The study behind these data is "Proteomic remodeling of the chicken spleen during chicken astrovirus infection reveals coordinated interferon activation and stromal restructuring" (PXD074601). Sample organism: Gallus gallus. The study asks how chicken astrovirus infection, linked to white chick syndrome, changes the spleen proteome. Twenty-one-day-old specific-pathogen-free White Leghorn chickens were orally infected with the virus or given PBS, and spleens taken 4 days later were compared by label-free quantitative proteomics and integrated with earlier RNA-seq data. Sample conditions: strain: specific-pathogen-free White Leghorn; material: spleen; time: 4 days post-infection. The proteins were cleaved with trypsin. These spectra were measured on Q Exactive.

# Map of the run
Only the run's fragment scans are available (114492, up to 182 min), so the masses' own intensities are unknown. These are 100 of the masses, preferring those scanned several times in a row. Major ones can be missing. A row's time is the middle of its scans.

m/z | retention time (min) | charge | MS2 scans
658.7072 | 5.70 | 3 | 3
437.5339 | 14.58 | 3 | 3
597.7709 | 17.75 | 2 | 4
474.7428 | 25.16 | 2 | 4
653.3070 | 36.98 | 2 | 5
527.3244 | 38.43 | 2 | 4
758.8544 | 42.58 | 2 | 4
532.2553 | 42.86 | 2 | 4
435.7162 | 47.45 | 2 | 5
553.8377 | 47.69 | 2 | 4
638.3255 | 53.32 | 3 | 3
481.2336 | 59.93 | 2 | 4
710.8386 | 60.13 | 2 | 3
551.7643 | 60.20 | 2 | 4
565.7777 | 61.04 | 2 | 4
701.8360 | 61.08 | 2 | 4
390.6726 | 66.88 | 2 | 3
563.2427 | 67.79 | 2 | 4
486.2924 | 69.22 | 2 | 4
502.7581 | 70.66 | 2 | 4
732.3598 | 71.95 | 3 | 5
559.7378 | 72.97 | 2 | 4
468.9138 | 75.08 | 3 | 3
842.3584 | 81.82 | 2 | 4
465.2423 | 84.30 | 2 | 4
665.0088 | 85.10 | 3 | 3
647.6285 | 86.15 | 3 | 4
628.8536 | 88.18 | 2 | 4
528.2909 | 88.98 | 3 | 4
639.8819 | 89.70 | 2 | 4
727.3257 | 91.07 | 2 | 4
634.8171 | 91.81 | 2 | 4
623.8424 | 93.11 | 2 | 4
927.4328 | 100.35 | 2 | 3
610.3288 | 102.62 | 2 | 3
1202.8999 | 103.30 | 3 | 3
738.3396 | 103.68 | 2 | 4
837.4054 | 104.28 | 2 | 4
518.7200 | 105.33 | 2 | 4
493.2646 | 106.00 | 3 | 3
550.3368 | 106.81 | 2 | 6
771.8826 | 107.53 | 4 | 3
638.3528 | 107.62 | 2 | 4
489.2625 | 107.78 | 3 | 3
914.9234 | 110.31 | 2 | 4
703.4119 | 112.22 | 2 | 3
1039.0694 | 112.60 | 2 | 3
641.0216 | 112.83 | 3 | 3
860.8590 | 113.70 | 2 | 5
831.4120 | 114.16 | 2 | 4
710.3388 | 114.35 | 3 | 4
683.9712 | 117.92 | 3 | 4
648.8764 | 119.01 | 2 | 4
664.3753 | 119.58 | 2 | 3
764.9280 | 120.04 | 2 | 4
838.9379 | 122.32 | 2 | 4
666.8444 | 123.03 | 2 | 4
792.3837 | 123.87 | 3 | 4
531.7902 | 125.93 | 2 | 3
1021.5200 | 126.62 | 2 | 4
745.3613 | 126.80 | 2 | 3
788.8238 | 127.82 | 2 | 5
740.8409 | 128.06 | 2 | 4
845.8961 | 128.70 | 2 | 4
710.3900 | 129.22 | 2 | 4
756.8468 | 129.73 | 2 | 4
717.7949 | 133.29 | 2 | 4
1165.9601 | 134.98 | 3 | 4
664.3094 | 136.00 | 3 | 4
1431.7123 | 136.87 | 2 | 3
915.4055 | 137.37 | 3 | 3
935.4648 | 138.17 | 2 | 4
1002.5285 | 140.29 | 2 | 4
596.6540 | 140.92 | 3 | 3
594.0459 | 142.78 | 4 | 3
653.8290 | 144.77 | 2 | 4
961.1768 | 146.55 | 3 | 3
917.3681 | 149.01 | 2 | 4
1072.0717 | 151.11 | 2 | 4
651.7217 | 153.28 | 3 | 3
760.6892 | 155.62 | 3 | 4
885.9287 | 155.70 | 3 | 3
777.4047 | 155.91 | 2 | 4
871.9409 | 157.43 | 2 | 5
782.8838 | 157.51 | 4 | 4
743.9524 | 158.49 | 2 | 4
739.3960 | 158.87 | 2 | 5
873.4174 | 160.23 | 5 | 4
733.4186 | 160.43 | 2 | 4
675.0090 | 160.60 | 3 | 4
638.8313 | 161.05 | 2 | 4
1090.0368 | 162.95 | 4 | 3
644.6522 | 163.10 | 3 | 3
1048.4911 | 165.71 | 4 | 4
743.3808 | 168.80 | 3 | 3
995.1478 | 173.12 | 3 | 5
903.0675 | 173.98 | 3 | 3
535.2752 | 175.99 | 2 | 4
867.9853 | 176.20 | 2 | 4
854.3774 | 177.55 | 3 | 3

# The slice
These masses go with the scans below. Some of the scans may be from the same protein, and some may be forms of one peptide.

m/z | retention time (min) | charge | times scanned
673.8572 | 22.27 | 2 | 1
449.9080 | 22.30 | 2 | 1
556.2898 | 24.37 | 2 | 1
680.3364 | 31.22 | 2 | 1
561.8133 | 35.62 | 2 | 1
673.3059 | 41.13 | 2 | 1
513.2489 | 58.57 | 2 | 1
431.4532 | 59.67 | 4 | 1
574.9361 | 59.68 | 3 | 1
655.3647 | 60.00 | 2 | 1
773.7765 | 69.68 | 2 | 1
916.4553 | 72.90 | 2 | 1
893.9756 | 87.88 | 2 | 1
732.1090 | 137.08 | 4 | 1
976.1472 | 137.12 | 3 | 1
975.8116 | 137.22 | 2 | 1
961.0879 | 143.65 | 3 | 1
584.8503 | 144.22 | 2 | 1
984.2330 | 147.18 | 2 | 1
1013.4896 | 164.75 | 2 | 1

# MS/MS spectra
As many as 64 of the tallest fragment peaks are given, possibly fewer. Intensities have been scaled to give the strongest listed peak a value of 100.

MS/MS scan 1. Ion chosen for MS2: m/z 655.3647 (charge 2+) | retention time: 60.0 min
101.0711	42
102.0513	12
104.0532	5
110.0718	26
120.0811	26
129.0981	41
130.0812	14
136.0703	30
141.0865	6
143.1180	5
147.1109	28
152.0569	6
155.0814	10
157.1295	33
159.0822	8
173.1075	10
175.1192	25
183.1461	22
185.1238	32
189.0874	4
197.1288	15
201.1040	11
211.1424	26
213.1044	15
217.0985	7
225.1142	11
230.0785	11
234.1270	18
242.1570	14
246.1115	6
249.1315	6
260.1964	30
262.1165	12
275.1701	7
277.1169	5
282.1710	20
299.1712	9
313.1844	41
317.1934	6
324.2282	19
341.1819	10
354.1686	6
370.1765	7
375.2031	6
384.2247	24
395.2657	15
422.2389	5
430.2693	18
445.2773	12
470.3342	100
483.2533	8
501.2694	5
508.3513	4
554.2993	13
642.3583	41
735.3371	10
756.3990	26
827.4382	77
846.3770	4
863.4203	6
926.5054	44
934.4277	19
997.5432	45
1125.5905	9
Fragment annotation: 175.1192 -> y1 +R | 317.1934 -> y3 +AA | 642.3583 -> y6 +PDI | 756.3990 -> y7 +N | 827.4382 -> y8 +A | 926.5054 -> y9 +V | 997.5432 -> y10 +A | 313.1844 -> b3 +ALQ | 384.2247 -> b4 +A | 554.2993 -> y11-H2O++ | 863.4203 -> b9-NH3 | 299.1712 -> internal QAV | 101.0711 -> immonium Q
Proposed sequence: ALQAVANPDIAAR 0.99

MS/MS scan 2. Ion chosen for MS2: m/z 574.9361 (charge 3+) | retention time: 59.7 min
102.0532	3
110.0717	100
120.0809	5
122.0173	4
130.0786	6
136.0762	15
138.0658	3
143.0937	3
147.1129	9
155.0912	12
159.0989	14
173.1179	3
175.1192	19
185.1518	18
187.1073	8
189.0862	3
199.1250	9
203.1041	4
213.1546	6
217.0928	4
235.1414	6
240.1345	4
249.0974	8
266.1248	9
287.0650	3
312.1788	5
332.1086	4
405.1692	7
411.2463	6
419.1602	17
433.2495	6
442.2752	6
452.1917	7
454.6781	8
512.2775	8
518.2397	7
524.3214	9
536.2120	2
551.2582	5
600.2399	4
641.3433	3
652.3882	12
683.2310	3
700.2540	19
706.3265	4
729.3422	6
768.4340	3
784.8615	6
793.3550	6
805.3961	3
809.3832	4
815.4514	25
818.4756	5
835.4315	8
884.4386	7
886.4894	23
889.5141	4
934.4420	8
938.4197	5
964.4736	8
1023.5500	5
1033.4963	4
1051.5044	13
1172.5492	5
Fragment annotation: 175.1192 -> y1 +R | 312.1788 -> y2 +H | 411.2463 -> y3 +V | 652.3882 -> y5 +QI | 815.4514 -> y6 +Y | 886.4894 -> y7 +A | 1023.5500 -> y8 +H | 512.2775 -> y8++ | 1172.5492 -> y9 +C[Methylthio] | 729.3422 -> y12++ +ADV | 266.1248 -> b2 +HQ | 452.1917 -> b4 +AD | 551.2582 -> b5 +V | 700.2540 -> b6 +C[Methylthio] | 419.1602 -> b7++ +H | 454.6781 -> b8++ +A | 536.2120 -> b9++ +Y | 600.2399 -> b10++ +Q | 784.8615 -> y13-NH3++ | 249.0974 -> b2-NH3 | 683.2310 -> b6-NH3 | 287.0650 -> internal C[Methylthio]H | 110.0717 -> immonium H | 136.0762 -> immonium Y
Proposed sequence: HQADVC[Methylthio]HAYQIVHR 0.99

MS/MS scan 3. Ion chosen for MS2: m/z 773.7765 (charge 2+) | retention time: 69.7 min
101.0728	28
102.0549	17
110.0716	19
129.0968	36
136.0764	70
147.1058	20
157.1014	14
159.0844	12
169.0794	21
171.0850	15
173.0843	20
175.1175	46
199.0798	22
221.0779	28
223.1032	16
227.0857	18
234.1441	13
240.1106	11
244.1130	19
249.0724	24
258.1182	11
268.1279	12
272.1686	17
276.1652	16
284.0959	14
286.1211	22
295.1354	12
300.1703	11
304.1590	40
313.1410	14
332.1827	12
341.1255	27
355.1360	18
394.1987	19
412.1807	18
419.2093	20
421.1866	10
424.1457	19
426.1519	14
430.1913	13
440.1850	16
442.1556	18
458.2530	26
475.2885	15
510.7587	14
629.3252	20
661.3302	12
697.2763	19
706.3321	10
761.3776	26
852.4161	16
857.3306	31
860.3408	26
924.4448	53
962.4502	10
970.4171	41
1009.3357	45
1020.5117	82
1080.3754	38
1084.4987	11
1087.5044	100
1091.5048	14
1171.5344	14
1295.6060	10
Fragment annotation: 175.1175 -> y1 +R | 304.1590 -> y2 +E | 697.2763 -> y5 +YDD | 860.3408 -> y6 +Y | 1009.3357 -> y7 +C[Methylthio] | 1080.3754 -> y8 +A | 102.0549 -> a1 | 136.0764 -> immonium Y
Proposed sequence: ESSYAC[Methylthio]YYDDER 0.99

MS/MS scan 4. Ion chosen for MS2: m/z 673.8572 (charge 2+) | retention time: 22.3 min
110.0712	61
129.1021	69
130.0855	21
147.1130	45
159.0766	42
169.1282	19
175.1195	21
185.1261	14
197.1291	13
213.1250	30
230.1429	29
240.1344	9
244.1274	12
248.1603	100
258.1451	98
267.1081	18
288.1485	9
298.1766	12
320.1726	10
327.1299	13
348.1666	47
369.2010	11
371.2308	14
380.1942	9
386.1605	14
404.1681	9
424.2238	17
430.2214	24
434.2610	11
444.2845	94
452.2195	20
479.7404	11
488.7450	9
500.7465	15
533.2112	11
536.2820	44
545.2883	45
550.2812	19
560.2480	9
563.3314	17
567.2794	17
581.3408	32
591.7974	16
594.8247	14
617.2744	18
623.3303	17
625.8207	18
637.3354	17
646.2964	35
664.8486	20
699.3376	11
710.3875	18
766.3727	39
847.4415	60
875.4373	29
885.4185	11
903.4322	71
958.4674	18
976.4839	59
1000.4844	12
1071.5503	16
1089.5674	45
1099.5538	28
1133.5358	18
Fragment annotation: 147.1130 -> y1 +K | 248.1603 -> y2 +T | 444.2845 -> y4 +PV | 581.3408 -> y5 +H | 710.3875 -> y6 +E | 847.4415 -> y7 +H | 424.2238 -> y7++ | 976.4839 -> y8 +E | 488.7450 -> y8++ | 1089.5674 -> y9 +I | 545.2883 -> y9++ | 594.8247 -> y10++ +V | 623.3303 -> y11++ +G | 159.0766 -> b2 +TG | 258.1451 -> b3 +V | 371.2308 -> b4 +I | 637.3354 -> b6 +EH | 766.3727 -> b7 +E | 903.4322 -> b8 +H | 452.2195 -> b8++ | 1000.4844 -> b9 +P | 500.7465 -> b9++ | 1099.5538 -> b10 +V | 550.2812 -> b10++ | 129.1021 -> y1-H2O | 130.0855 -> y1-NH3 | 563.3314 -> y5-H2O | 958.4674 -> y8-H2O | 479.7404 -> y8-H2O++ | 1071.5503 -> y9-H2O | 536.2820 -> y9-H2O++ | 240.1344 -> b3-H2O | 885.4185 -> b8-H2O | 591.7974 -> b11-H2O++ | 875.4373 -> a8 | 664.8486 -> parent-H2O++ | 197.1291 -> internal PV | 267.1081 -> internal EH | 298.1766 -> internal PVT | 380.1942 -> internal IEH | 386.1605 -> internal HEH-H2O | 404.1681 -> internal HEH | 533.2112 -> internal EHEH | 110.0712 -> immonium H
Proposed sequence: TGVIEHEHPVTK 0.99

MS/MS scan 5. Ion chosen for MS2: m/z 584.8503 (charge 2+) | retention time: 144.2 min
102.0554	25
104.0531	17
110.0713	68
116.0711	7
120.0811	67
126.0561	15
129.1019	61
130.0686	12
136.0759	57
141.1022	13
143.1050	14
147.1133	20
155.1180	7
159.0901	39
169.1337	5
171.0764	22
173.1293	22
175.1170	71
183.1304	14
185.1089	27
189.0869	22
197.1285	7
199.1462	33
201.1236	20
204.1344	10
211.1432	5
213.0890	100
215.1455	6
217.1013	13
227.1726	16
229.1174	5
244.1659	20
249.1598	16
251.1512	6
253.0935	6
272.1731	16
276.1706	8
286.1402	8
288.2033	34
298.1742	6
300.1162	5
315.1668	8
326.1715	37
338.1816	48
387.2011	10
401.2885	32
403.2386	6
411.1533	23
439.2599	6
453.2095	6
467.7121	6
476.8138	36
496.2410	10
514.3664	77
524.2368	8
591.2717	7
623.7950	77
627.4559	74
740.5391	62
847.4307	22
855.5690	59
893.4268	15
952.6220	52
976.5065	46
Fragment annotation: 175.1170 -> y1 +R | 288.2033 -> y2 +L | 401.2885 -> y3 +L | 514.3664 -> y4 +L | 627.4559 -> y5 +L | 740.5391 -> y6 +L | 855.5690 -> y7 +D | 952.6220 -> y8 +P | 476.8138 -> y8++ | 411.1533 -> b4-H2O | 524.2368 -> b5-H2O | 102.0554 -> a1 | 189.0869 -> a2 | 286.1402 -> a3 | 326.1715 -> internal PDL
Proposed sequence: ESPDLLLLLR 0.99

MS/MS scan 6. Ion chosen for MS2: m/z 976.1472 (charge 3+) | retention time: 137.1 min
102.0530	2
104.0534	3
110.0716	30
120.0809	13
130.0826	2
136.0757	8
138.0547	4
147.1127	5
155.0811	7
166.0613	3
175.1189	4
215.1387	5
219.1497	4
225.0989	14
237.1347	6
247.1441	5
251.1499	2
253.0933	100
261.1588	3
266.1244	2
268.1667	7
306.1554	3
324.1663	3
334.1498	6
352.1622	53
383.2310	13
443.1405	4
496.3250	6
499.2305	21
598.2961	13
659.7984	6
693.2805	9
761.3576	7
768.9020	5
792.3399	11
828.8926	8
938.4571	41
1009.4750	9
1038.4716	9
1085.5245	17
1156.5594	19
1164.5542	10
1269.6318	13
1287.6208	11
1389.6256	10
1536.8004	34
Fragment annotation: 147.1127 -> y1 +K | 496.3250 -> y4 +LHV | 938.4571 -> y8 | 1085.5245 -> y9 +F | 1156.5594 -> y10 +A | 1269.6318 -> y11 +L | 1536.8004 -> y14 +PGL | 768.9020 -> y14++ | 1164.5542 -> y21++ | 1287.6208 -> y23++ +FV | 253.0933 -> b2 +DH | 352.1622 -> b3 +V | 499.2305 -> b4 +F | 598.2961 -> b5 +V | 761.3576 -> b6 +Y | 1009.4750 -> b8 +FT | 659.7984 -> b11++ +DHG | 1389.6256 -> b12 +A | 828.8926 -> b15++ +PGL | 334.1498 -> b3-H2O | 225.0989 -> a2 | 324.1663 -> a3 | 155.0811 -> internal PG | 219.1497 -> internal VF-CO | 237.1347 -> internal HV | 247.1441 -> internal VF | 251.1499 -> internal LH | 266.1244 -> internal HGA | 268.1667 -> internal PGL | 443.1405 -> internal PDDD | 693.2805 -> internal PDDDLH | 110.0716 -> immonium H | 120.0809 -> immonium F | 136.0757 -> immonium Y
Proposed sequence: DHVFVYFTDHGAPGLLAFPDDDLHVK via the M+1 peak 0.99

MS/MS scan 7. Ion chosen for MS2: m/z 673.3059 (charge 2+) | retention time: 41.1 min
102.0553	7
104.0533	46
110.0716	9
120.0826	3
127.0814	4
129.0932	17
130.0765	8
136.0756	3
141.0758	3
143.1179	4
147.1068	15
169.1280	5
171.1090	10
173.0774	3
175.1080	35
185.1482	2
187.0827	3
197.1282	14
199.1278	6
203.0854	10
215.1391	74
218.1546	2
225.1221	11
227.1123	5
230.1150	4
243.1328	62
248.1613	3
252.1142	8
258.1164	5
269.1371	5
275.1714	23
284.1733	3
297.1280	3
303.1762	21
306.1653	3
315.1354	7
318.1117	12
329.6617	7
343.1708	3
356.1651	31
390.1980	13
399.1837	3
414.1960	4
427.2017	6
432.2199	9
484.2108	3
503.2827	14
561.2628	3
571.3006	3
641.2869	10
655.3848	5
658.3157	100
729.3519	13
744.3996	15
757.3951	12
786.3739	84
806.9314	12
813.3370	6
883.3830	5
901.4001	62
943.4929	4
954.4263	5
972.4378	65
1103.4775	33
Fragment annotation: 303.1762 -> y2 +QR | 432.2199 -> y3 +E | 561.2628 -> y4 +E | 658.3157 -> y5 +P | 729.3519 -> y6 +A | 786.3739 -> y7 +G | 901.4001 -> y8 +D | 972.4378 -> y9 +A | 1103.4775 -> y10 +M | 243.1328 -> b2 +EL | 641.2869 -> y5-NH3 | 883.3830 -> y8-H2O | 954.4263 -> y9-H2O | 225.1221 -> b2-H2O | 356.1651 -> b3-H2O | 427.2017 -> b4-H2O | 102.0553 -> a1 | 215.1391 -> a2 | 203.0854 -> internal MA | 318.1117 -> internal MAD | 104.0533 -> immonium M
Proposed sequence: ELMADGAPEEQR 0.99

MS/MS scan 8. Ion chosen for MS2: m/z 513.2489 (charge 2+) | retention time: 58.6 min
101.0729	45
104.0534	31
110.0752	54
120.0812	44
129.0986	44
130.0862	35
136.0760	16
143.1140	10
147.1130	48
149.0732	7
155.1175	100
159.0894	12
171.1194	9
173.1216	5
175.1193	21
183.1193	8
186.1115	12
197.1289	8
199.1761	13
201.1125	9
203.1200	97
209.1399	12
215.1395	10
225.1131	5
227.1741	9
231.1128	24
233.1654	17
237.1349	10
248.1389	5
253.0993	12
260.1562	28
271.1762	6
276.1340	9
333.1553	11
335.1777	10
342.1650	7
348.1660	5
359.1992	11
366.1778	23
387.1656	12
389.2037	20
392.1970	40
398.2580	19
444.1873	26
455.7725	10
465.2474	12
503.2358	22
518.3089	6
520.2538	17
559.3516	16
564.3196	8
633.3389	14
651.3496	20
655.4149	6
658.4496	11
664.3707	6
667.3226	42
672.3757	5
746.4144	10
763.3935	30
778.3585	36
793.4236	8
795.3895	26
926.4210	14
Fragment annotation: 147.1130 -> y1 +K | 335.1777 -> y3 +MG | 392.1970 -> y4 +G | 520.2538 -> y5 +Q | 667.3226 -> y6 +F | 795.3895 -> y7 +Q | 926.4210 -> y8 +M | 231.1128 -> b2 +VM | 130.0862 -> y1-NH3 | 778.3585 -> y7-NH3 | 203.1200 -> a2 | 333.1553 -> internal FQG | 104.0534 -> immonium M | 120.0812 -> immonium F
Proposed sequence: VMQFQGMGK 0.99
Looks chimeric with: LDHVVSIIK, charge 2, m/z 512.31; its peaks: 366.1778 -> b3 | 465.2474 -> b4 | 651.3496 -> b6 | 658.4496 -> y6

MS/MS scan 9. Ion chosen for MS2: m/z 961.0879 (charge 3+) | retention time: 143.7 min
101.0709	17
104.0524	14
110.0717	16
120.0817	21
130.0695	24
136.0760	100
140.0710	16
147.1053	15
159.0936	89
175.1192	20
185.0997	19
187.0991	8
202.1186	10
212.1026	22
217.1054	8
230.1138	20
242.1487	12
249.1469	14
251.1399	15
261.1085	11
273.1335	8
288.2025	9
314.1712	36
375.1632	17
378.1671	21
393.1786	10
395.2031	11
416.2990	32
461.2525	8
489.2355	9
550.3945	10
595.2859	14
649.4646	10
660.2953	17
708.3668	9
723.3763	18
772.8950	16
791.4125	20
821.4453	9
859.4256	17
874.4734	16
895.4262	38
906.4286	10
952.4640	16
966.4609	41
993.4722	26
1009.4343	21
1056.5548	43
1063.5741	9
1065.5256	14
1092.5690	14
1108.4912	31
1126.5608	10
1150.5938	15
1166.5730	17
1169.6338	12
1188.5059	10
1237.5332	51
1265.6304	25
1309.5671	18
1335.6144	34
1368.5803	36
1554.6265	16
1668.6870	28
Fragment annotation: 416.2990 -> y3 +LRK | 791.4125 -> y6 +MED | 906.4286 -> y7 +D | 993.4722 -> y8 +S | 1108.4912 -> y9 +D | 1237.5332 -> y10 +E | 1368.5803 -> y11 +M | 1554.6265 -> y12 +W | 1668.6870 -> y13 +N | 1009.4343 -> y16++ +YSV | 1188.5059 -> y19++ +GDW | 230.1138 -> b2 +QT | 393.1786 -> b3 +Y | 212.1026 -> b2-H2O | 375.1632 -> b3-H2O | 489.2355 -> b4-NH3 | 660.2953 -> b6-H2O | 1309.5671 -> b11-H2O | 101.0709 -> a1 | 202.1186 -> a2 | 104.0524 -> immonium M | 136.0760 -> immonium Y | 159.0936 -> immonium W
Proposed sequence: QTYLGDWYSVNWMEDSDMEDLRK 0.99
Looks chimeric with: FDGC[Methylthio]NADSLELLAEGYR, charge 2, m/z 959.92; its peaks: 175.1192 -> y1 | 395.2031 -> y3 | 595.2859 -> y5 | 708.3668 -> y6 | 1063.5741 -> y9 | 1265.6304 -> y11

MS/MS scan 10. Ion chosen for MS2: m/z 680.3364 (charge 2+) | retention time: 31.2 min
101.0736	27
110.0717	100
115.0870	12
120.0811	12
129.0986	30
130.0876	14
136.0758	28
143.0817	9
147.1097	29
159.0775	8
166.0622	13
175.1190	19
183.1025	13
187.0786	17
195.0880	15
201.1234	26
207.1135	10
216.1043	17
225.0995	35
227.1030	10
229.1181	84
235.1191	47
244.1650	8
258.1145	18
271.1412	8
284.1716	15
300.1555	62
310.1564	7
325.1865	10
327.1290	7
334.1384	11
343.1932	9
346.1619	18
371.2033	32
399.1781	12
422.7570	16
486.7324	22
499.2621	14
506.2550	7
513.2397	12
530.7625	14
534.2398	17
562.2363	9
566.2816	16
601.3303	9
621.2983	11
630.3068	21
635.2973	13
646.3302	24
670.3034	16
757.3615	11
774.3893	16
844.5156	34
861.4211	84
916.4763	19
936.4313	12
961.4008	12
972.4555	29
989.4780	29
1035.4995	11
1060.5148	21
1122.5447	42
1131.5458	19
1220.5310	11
Fragment annotation: 284.1716 -> y2 +HK | 371.2033 -> y3 +S | 499.2621 -> y4 +Q | 646.3302 -> y5 +F | 774.3893 -> y6 +Q | 1060.5148 -> y9 +AQS | 530.7625 -> y9++ | 1131.5458 -> y10 +A | 566.2816 -> y10++ | 229.1181 -> b2 +LD | 300.1555 -> b3 +A | 130.0876 -> y1-NH3 | 757.3615 -> y6-NH3 | 486.7324 -> y8-NH3++ | 201.1234 -> a2 | 115.0870 -> internal AA-CO | 143.0817 -> internal AA | 225.0995 -> internal SH | 271.1412 -> internal AAQ | 110.0717 -> immonium H | 120.0811 -> immonium F
Proposed sequence: LDAAQSQFQSHK 0.99

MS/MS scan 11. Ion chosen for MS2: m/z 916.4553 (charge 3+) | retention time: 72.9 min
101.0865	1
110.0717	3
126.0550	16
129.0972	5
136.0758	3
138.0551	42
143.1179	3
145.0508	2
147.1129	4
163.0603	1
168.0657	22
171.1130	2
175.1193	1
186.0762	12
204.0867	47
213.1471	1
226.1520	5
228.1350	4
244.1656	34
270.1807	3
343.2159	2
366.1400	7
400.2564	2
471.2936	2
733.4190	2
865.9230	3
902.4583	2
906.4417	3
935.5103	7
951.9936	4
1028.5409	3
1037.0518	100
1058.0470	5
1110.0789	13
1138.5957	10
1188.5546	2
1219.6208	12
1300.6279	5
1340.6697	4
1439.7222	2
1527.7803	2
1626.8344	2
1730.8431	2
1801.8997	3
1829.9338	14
Fragment annotation: 147.1129 -> y1 +K | 244.1656 -> y2 +P | 400.2564 -> y4 +GV | 471.2936 -> y5 +A | 733.4190 -> y7 +VY | 171.1130 -> b2 +GI | 270.1807 -> b3 +V | 1527.7803 -> b15 | 143.1179 -> a2 | 138.0551 -> HexNAc fragment oxonium | 168.0657 -> HexNAc-2H2O oxonium | 186.0762 -> HexNAc-H2O oxonium | 204.0867 -> HexNAc oxonium | 366.1400 -> HexHexNAc oxonium | 935.5103 -> Y0++ | 1037.0518 -> Y1++ | 1110.0789 -> Y1+Fuc++ | 1138.5957 -> Y2++ | 1300.6279 -> Y4++ | 228.1350 -> internal IN | 136.0758 -> immonium Y
Proposed sequence: GIVINRPN[Glycan:HexNAc2Hex2Fuc1]GTDVYAGVPK via the M+1 peak 0.90

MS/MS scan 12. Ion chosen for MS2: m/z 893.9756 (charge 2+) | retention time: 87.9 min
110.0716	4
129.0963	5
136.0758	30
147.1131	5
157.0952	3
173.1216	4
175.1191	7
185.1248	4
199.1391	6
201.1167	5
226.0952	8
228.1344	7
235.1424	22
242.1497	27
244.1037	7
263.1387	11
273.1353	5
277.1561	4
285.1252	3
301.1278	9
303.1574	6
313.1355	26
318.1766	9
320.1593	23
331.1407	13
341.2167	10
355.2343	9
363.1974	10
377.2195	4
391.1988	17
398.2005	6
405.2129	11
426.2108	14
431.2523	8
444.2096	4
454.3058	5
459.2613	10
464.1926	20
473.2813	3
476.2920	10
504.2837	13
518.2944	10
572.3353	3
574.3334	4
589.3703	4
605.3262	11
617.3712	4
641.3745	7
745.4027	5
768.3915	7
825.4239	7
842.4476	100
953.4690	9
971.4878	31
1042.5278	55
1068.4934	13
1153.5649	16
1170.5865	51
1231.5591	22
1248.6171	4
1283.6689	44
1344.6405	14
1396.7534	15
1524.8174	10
Fragment annotation: 175.1191 -> y1 +R | 473.2813 -> y4 +QGL | 574.3334 -> y5 +T | 745.4027 -> y7 +GN | 842.4476 -> y8 +P | 971.4878 -> y9 +E | 1042.5278 -> y10 +A | 1170.5865 -> y11 +Q | 1283.6689 -> y12 +L | 1396.7534 -> y13 +L | 1524.8174 -> y15 +GA | 263.1387 -> b2 +YV | 320.1593 -> b3 +G | 391.1988 -> b4 +A | 504.2837 -> b5 +L | 617.3712 -> b6 +L | 825.4239 -> y8-NH3 | 953.4690 -> y9-H2O | 1153.5649 -> y11-NH3 | 235.1424 -> a2 | 589.3703 -> a6 | 228.1344 -> internal VGA | 242.1497 -> internal LQ | 341.2167 -> internal VGAL | 355.2343 -> internal LLQ | 136.0758 -> immonium Y
Proposed sequence: YVGALLQAEPGNTQGLR 0.99

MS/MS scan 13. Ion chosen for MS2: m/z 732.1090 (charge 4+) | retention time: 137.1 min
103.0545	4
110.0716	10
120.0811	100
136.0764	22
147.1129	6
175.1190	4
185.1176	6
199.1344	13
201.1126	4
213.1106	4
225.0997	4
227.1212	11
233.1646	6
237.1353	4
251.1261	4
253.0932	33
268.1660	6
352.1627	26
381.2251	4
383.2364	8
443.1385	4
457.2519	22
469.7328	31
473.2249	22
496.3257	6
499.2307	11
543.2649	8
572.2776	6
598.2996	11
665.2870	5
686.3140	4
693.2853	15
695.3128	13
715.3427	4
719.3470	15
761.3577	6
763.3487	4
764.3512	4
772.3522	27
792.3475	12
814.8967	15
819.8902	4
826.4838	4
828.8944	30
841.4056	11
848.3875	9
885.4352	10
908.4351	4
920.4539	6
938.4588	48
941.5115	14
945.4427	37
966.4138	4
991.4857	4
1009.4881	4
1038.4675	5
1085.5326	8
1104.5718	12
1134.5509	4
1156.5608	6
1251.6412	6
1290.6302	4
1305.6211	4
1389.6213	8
Fragment annotation: 147.1129 -> y1 +K | 383.2364 -> y3 +HV | 496.3257 -> y4 +L | 841.4056 -> y7 +DDD | 938.4588 -> y8 +P | 469.7328 -> y8++ | 1085.5326 -> y9 +F | 543.2649 -> y9++ | 1156.5608 -> y10 +A | 253.0932 -> b2 +DH | 352.1627 -> b3 +V | 499.2307 -> b4 +F | 598.2996 -> b5 +V | 761.3577 -> b6 +Y | 908.4351 -> b7 +F | 1009.4881 -> b8 +T | 1389.6213 -> b12 | 695.3128 -> b12++ | 772.3522 -> b14++ +PG | 828.8944 -> b15++ +L | 885.4352 -> b16++ +L | 920.4539 -> y8-H2O | 1251.6412 -> y11-H2O | 686.3140 -> b12-H2O++ | 763.3487 -> b14-H2O++ | 819.8902 -> b15-H2O++ | 225.0997 -> a2 | 237.1353 -> internal HV | 268.1660 -> internal PGL | 443.1385 -> internal PDDD | 693.2853 -> internal PDDDLH | 110.0716 -> immonium H | 120.0811 -> immonium F | 136.0764 -> immonium Y
Proposed sequence: DHVFVYFTDHGAPGLLAFPDDDLHVK 0.99

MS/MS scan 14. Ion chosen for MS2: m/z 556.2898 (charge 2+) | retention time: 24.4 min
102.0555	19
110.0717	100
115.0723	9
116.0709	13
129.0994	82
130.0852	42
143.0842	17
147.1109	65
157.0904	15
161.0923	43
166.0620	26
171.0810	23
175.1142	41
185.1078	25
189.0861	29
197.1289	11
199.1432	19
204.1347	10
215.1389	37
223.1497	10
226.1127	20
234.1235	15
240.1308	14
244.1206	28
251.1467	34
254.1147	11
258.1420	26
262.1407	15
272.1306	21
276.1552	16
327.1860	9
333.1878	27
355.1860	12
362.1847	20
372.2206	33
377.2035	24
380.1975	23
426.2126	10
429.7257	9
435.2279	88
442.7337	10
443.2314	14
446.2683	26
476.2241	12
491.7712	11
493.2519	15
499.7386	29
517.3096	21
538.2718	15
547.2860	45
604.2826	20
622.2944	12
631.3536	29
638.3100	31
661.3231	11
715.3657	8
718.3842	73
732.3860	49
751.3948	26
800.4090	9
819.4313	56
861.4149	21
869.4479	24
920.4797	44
Fragment annotation: 147.1109 -> y1 +K | 276.1552 -> y2 +E | 377.2035 -> y3 +T | 732.3860 -> y6 +NQL | 869.4479 -> y7 +H | 435.2279 -> y7++ | 491.7712 -> y8++ +L | 380.1975 -> b3 +ELH | 622.2944 -> b5 +NQ | 130.0852 -> y1-NH3 | 258.1420 -> y2-H2O | 715.3657 -> y6-NH3 | 362.1847 -> b3-H2O | 476.2241 -> b4-H2O | 604.2826 -> b5-H2O | 102.0555 -> a1 | 215.1389 -> a2 | 547.2860 -> parent-H2O++ | 493.2519 -> internal LHNQ | 110.0717 -> immonium H
Proposed sequence: ELHNQLTEK 0.99
Looks chimeric with: TSTTSNALASR, charge 2, m/z 554.78; its peaks: 189.0861 -> b2 | 333.1878 -> y3 | 517.3096 -> y5 | 631.3536 -> y6 | 718.3842 -> y7 | 819.4313 -> y8 | 920.4797 -> y9

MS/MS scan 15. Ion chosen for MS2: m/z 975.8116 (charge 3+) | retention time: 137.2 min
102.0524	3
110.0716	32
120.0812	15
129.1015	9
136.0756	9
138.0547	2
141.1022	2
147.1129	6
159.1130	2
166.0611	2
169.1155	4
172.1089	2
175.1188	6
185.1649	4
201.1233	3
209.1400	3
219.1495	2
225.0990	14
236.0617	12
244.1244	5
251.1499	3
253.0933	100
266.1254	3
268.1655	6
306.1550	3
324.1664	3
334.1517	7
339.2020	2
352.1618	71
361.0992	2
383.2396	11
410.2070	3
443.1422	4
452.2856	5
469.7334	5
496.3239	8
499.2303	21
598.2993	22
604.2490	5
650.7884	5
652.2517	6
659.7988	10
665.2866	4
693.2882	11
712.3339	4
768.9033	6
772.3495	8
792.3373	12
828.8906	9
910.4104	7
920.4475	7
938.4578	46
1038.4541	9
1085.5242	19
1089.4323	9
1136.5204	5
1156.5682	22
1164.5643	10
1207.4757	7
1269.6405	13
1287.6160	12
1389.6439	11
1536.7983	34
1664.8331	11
Same neutral mass as scan 13, in a different charge state and at about the same time. Shared peaks include that scan's b15++, y1, y3, y4, y8, y8++, y9 and y10.
Fragment annotation: 147.1129 -> y1 +K | 383.2396 -> y3 +HV | 496.3239 -> y4 +L | 938.4578 -> y8 | 469.7334 -> y8++ | 1085.5242 -> y9 +F | 1156.5682 -> y10 +A | 1269.6405 -> y11 +L | 1536.7983 -> y14 +PGL | 768.9033 -> y14++ | 1164.5643 -> y21++ | 1287.6160 -> y23++ +FV | 253.0933 -> b2 +DH | 352.1618 -> b3 +V | 499.2303 -> b4 +F | 598.2993 -> b5 +V | 659.7988 -> b11++ | 772.3495 -> b14++ +APG | 828.8906 -> b15++ +L | 129.1015 -> y1-H2O | 920.4475 -> y8-H2O | 334.1517 -> b3-H2O | 650.7884 -> b11-H2O++ | 225.0990 -> a2 | 324.1664 -> a3 | 251.1499 -> internal LH | 266.1254 -> internal HGA | 268.1655 -> internal PGL | 339.2020 -> internal APGL | 410.2070 -> internal FVY | 443.1422 -> internal PDDD | 452.2856 -> internal PGLLA | 693.2882 -> internal PDDDLH | 110.0716 -> immonium H | 120.0812 -> immonium F | 136.0756 -> immonium Y
Proposed sequence: DHVFVYFTDHGAPGLLAFPDDDLHVK 0.99

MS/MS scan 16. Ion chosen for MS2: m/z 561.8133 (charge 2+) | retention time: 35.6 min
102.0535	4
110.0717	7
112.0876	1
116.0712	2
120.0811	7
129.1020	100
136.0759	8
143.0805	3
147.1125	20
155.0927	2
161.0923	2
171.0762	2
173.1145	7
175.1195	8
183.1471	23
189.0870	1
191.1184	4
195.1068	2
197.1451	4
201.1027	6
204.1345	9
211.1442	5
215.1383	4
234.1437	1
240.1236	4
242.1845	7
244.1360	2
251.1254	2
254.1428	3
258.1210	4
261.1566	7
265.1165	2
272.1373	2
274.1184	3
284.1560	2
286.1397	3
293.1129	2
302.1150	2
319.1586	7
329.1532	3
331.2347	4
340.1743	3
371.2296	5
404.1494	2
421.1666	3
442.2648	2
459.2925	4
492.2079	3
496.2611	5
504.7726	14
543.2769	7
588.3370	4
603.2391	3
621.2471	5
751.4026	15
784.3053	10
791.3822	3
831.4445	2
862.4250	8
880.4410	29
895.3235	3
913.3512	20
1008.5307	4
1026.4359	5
Fragment annotation: 147.1125 -> y1 +K | 331.2347 -> y3 +AL | 459.2925 -> y4 +Q | 588.3370 -> y5 +E | 751.4026 -> y6 +Y | 880.4410 -> y7 +E | 1008.5307 -> y8 +K | 504.7726 -> y8++ | 242.1845 -> b2 +LK | 371.2296 -> b3 +E | 791.3822 -> b6 +YEQ | 862.4250 -> b7 +A | 129.1020 -> y1-H2O | 442.2648 -> y4-NH3 | 496.2611 -> y8-NH3++ | 492.2079 -> internal YEQA | 102.0535 -> immonium E | 136.0759 -> immonium Y
Proposed sequence: LKEYEQALK via the M+1 peak 0.99

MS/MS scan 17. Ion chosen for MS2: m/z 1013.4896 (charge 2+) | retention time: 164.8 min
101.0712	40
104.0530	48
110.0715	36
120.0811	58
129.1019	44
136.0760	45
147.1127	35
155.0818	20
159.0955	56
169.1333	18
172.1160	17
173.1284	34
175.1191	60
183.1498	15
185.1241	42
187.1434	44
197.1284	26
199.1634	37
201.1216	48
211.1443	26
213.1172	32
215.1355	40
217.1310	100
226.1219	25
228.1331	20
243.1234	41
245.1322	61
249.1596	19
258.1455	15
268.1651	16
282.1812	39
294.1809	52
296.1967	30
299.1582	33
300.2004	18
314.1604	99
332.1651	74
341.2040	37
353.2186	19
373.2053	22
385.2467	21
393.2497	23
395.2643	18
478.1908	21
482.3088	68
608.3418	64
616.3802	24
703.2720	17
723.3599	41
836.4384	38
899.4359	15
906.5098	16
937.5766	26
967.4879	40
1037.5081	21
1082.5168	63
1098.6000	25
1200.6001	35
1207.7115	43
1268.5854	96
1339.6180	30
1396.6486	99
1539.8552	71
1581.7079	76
Fragment annotation: 147.1127 -> y1 +K | 294.1809 -> y2 +F | 393.2497 -> y3 +V | 608.3418 -> y5 +SQ | 723.3599 -> y6 +D | 836.4384 -> y7 +I | 967.4879 -> y8 +M | 1082.5168 -> y9 +D | 1268.5854 -> y10 +W | 1339.6180 -> y11 +A | 1396.6486 -> y12 +G | 1581.7079 -> y14 +GQ | 245.1322 -> b2 +ML | 332.1651 -> b3 +S | 129.1019 -> y1-H2O | 258.1455 -> internal SLG | 101.0712 -> immonium Q | 104.0530 -> immonium M | 120.0811 -> immonium F
Proposed sequence: MLSLGQGAWDMIDSQVFK 0.99

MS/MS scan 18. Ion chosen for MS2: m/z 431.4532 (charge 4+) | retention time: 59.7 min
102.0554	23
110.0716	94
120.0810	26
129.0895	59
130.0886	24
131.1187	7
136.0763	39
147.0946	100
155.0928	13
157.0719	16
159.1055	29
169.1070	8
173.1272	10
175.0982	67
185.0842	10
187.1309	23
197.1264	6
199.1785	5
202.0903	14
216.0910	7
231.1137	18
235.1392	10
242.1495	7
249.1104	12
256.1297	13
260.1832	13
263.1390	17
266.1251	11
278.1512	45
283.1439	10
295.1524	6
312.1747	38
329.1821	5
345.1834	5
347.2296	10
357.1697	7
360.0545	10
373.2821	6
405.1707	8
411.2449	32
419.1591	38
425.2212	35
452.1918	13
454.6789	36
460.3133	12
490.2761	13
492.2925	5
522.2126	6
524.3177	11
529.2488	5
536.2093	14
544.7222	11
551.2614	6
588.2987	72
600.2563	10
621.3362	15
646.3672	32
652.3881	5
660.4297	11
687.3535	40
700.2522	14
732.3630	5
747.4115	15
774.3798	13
The same neutral mass as scan 2, at another charge and at about the same time. Recurring here: scan 2's b5, b6, b7++, b8++, b9++, y2, y3 and y5.
Fragment annotation: 312.1747 -> y2 +HR | 411.2449 -> y3 +V | 652.3881 -> y5 +QI | 529.2488 -> y13+++ | 266.1251 -> b2 +HQ | 452.1918 -> b4 +AD | 551.2614 -> b5 +V | 700.2522 -> b6 +C[Methylthio] | 419.1591 -> b7++ +H | 454.6789 -> b8++ +A | 536.2093 -> b9++ +Y | 295.1524 -> y2-NH3 | 110.0716 -> immonium H | 136.0763 -> immonium Y
Proposed sequence: HQADVC[Methylthio]HAYQIVHR 0.99

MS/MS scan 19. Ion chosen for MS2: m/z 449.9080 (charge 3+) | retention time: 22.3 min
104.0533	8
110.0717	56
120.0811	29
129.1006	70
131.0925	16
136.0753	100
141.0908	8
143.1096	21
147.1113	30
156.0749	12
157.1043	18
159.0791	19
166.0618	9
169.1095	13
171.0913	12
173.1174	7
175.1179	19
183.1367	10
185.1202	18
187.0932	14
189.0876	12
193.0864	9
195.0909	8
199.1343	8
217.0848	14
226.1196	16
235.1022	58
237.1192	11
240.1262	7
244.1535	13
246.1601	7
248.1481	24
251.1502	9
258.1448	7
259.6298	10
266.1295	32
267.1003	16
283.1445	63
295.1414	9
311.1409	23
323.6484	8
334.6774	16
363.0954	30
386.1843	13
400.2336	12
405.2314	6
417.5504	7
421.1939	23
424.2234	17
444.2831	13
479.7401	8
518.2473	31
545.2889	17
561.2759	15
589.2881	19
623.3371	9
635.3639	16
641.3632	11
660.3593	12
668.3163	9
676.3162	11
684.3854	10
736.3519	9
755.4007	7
Fragment annotation: 147.1113 -> y1 +K | 444.2831 -> y4 +PVT | 424.2234 -> y7++ +HEH | 545.2889 -> y9++ +IE | 623.3371 -> y11++ +GV | 159.0791 -> b2 +TG | 258.1448 -> b3 +V | 479.7401 -> y8-H2O++ | 110.0717 -> immonium H
Proposed sequence: TGVIEHEHPVTK via the M+1 peak 0.65

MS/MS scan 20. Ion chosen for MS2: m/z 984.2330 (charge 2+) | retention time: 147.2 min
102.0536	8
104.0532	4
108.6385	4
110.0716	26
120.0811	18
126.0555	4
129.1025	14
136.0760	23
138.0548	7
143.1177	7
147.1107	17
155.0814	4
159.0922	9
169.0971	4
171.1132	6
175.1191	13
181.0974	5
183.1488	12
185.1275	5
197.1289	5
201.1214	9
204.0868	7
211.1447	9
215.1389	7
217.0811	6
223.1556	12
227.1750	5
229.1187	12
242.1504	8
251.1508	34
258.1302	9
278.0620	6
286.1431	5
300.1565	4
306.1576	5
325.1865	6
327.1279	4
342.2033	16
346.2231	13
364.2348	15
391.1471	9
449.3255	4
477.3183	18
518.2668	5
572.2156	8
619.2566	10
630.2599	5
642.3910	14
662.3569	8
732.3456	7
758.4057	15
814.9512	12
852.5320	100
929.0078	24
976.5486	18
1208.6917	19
Fragment annotation: no ion series assigned
Proposed sequence: no confident match

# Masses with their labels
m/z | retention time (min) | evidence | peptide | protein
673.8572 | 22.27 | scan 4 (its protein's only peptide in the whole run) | TGVIEHEHPVTK | DAB2 (rests on one peptide)
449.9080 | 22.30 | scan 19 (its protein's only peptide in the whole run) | TGVIEHEHPVTK via the M+1 peak (uncertain) | DAB2, if the peptide is right (rests on one peptide)
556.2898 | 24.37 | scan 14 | ELHNQLTEK | NELFB
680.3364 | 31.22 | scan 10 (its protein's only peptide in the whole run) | LDAAQSQFQSHK | ARFIP2 (rests on one peptide)
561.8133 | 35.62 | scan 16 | LKEYEQALK via the M+1 peak | FIS1
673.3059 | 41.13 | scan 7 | ELMADGAPEEQR | FIS1
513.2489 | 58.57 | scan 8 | VMQFQGMGK | LGMN
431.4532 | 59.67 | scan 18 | HQADVC[Methylthio]HAYQIVHR | LGMN
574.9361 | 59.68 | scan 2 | HQADVC[Methylthio]HAYQIVHR | LGMN
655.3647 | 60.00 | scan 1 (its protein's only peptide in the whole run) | ALQAVANPDIAAR | UTP20 (rests on one peptide)
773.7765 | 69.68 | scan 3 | ESSYAC[Methylthio]YYDDER | LGMN
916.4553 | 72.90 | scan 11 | GIVINRPN[Glycan:HexNAc2Hex2Fuc1]GTDVYAGVPK via the M+1 peak | LGMN
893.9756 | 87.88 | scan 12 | YVGALLQAEPGNTQGLR | FIS1
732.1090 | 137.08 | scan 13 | DHVFVYFTDHGAPGLLAFPDDDLHVK | LGMN
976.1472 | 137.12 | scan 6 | DHVFVYFTDHGAPGLLAFPDDDLHVK via the M+1 peak | LGMN
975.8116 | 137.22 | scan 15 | DHVFVYFTDHGAPGLLAFPDDDLHVK | LGMN
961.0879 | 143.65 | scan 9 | QTYLGDWYSVNWMEDSDMEDLRK | LGMN
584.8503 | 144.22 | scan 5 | ESPDLLLLLR | NELFB
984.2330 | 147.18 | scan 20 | unknown | -
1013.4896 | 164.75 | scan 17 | MLSLGQGAWDMIDSQVFK | NELFB

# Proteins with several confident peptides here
- Scans 2, 3, 6, 8, 9, 11, 13, 15 and 18: 6 peptides of Legumain (LGMN, A0A8V0YSF6). These scans cover residues 45-58, 84-101, 139-164, 214-248 and 280-288 of its 431 residues.
- Scans 5, 14 and 17: 3 peptides of Negative elongation factor complex member B (NELFB, Q5ZLK9). These scans cover residues 334-361 and 539-547 of its 577 residues.
- Scans 7, 12 and 16: 3 peptides of Fission, mitochondrial 1 (FIS1, A0A8V0XEA4). These scans cover residues 72-83 and 96-121 of its 149 residues.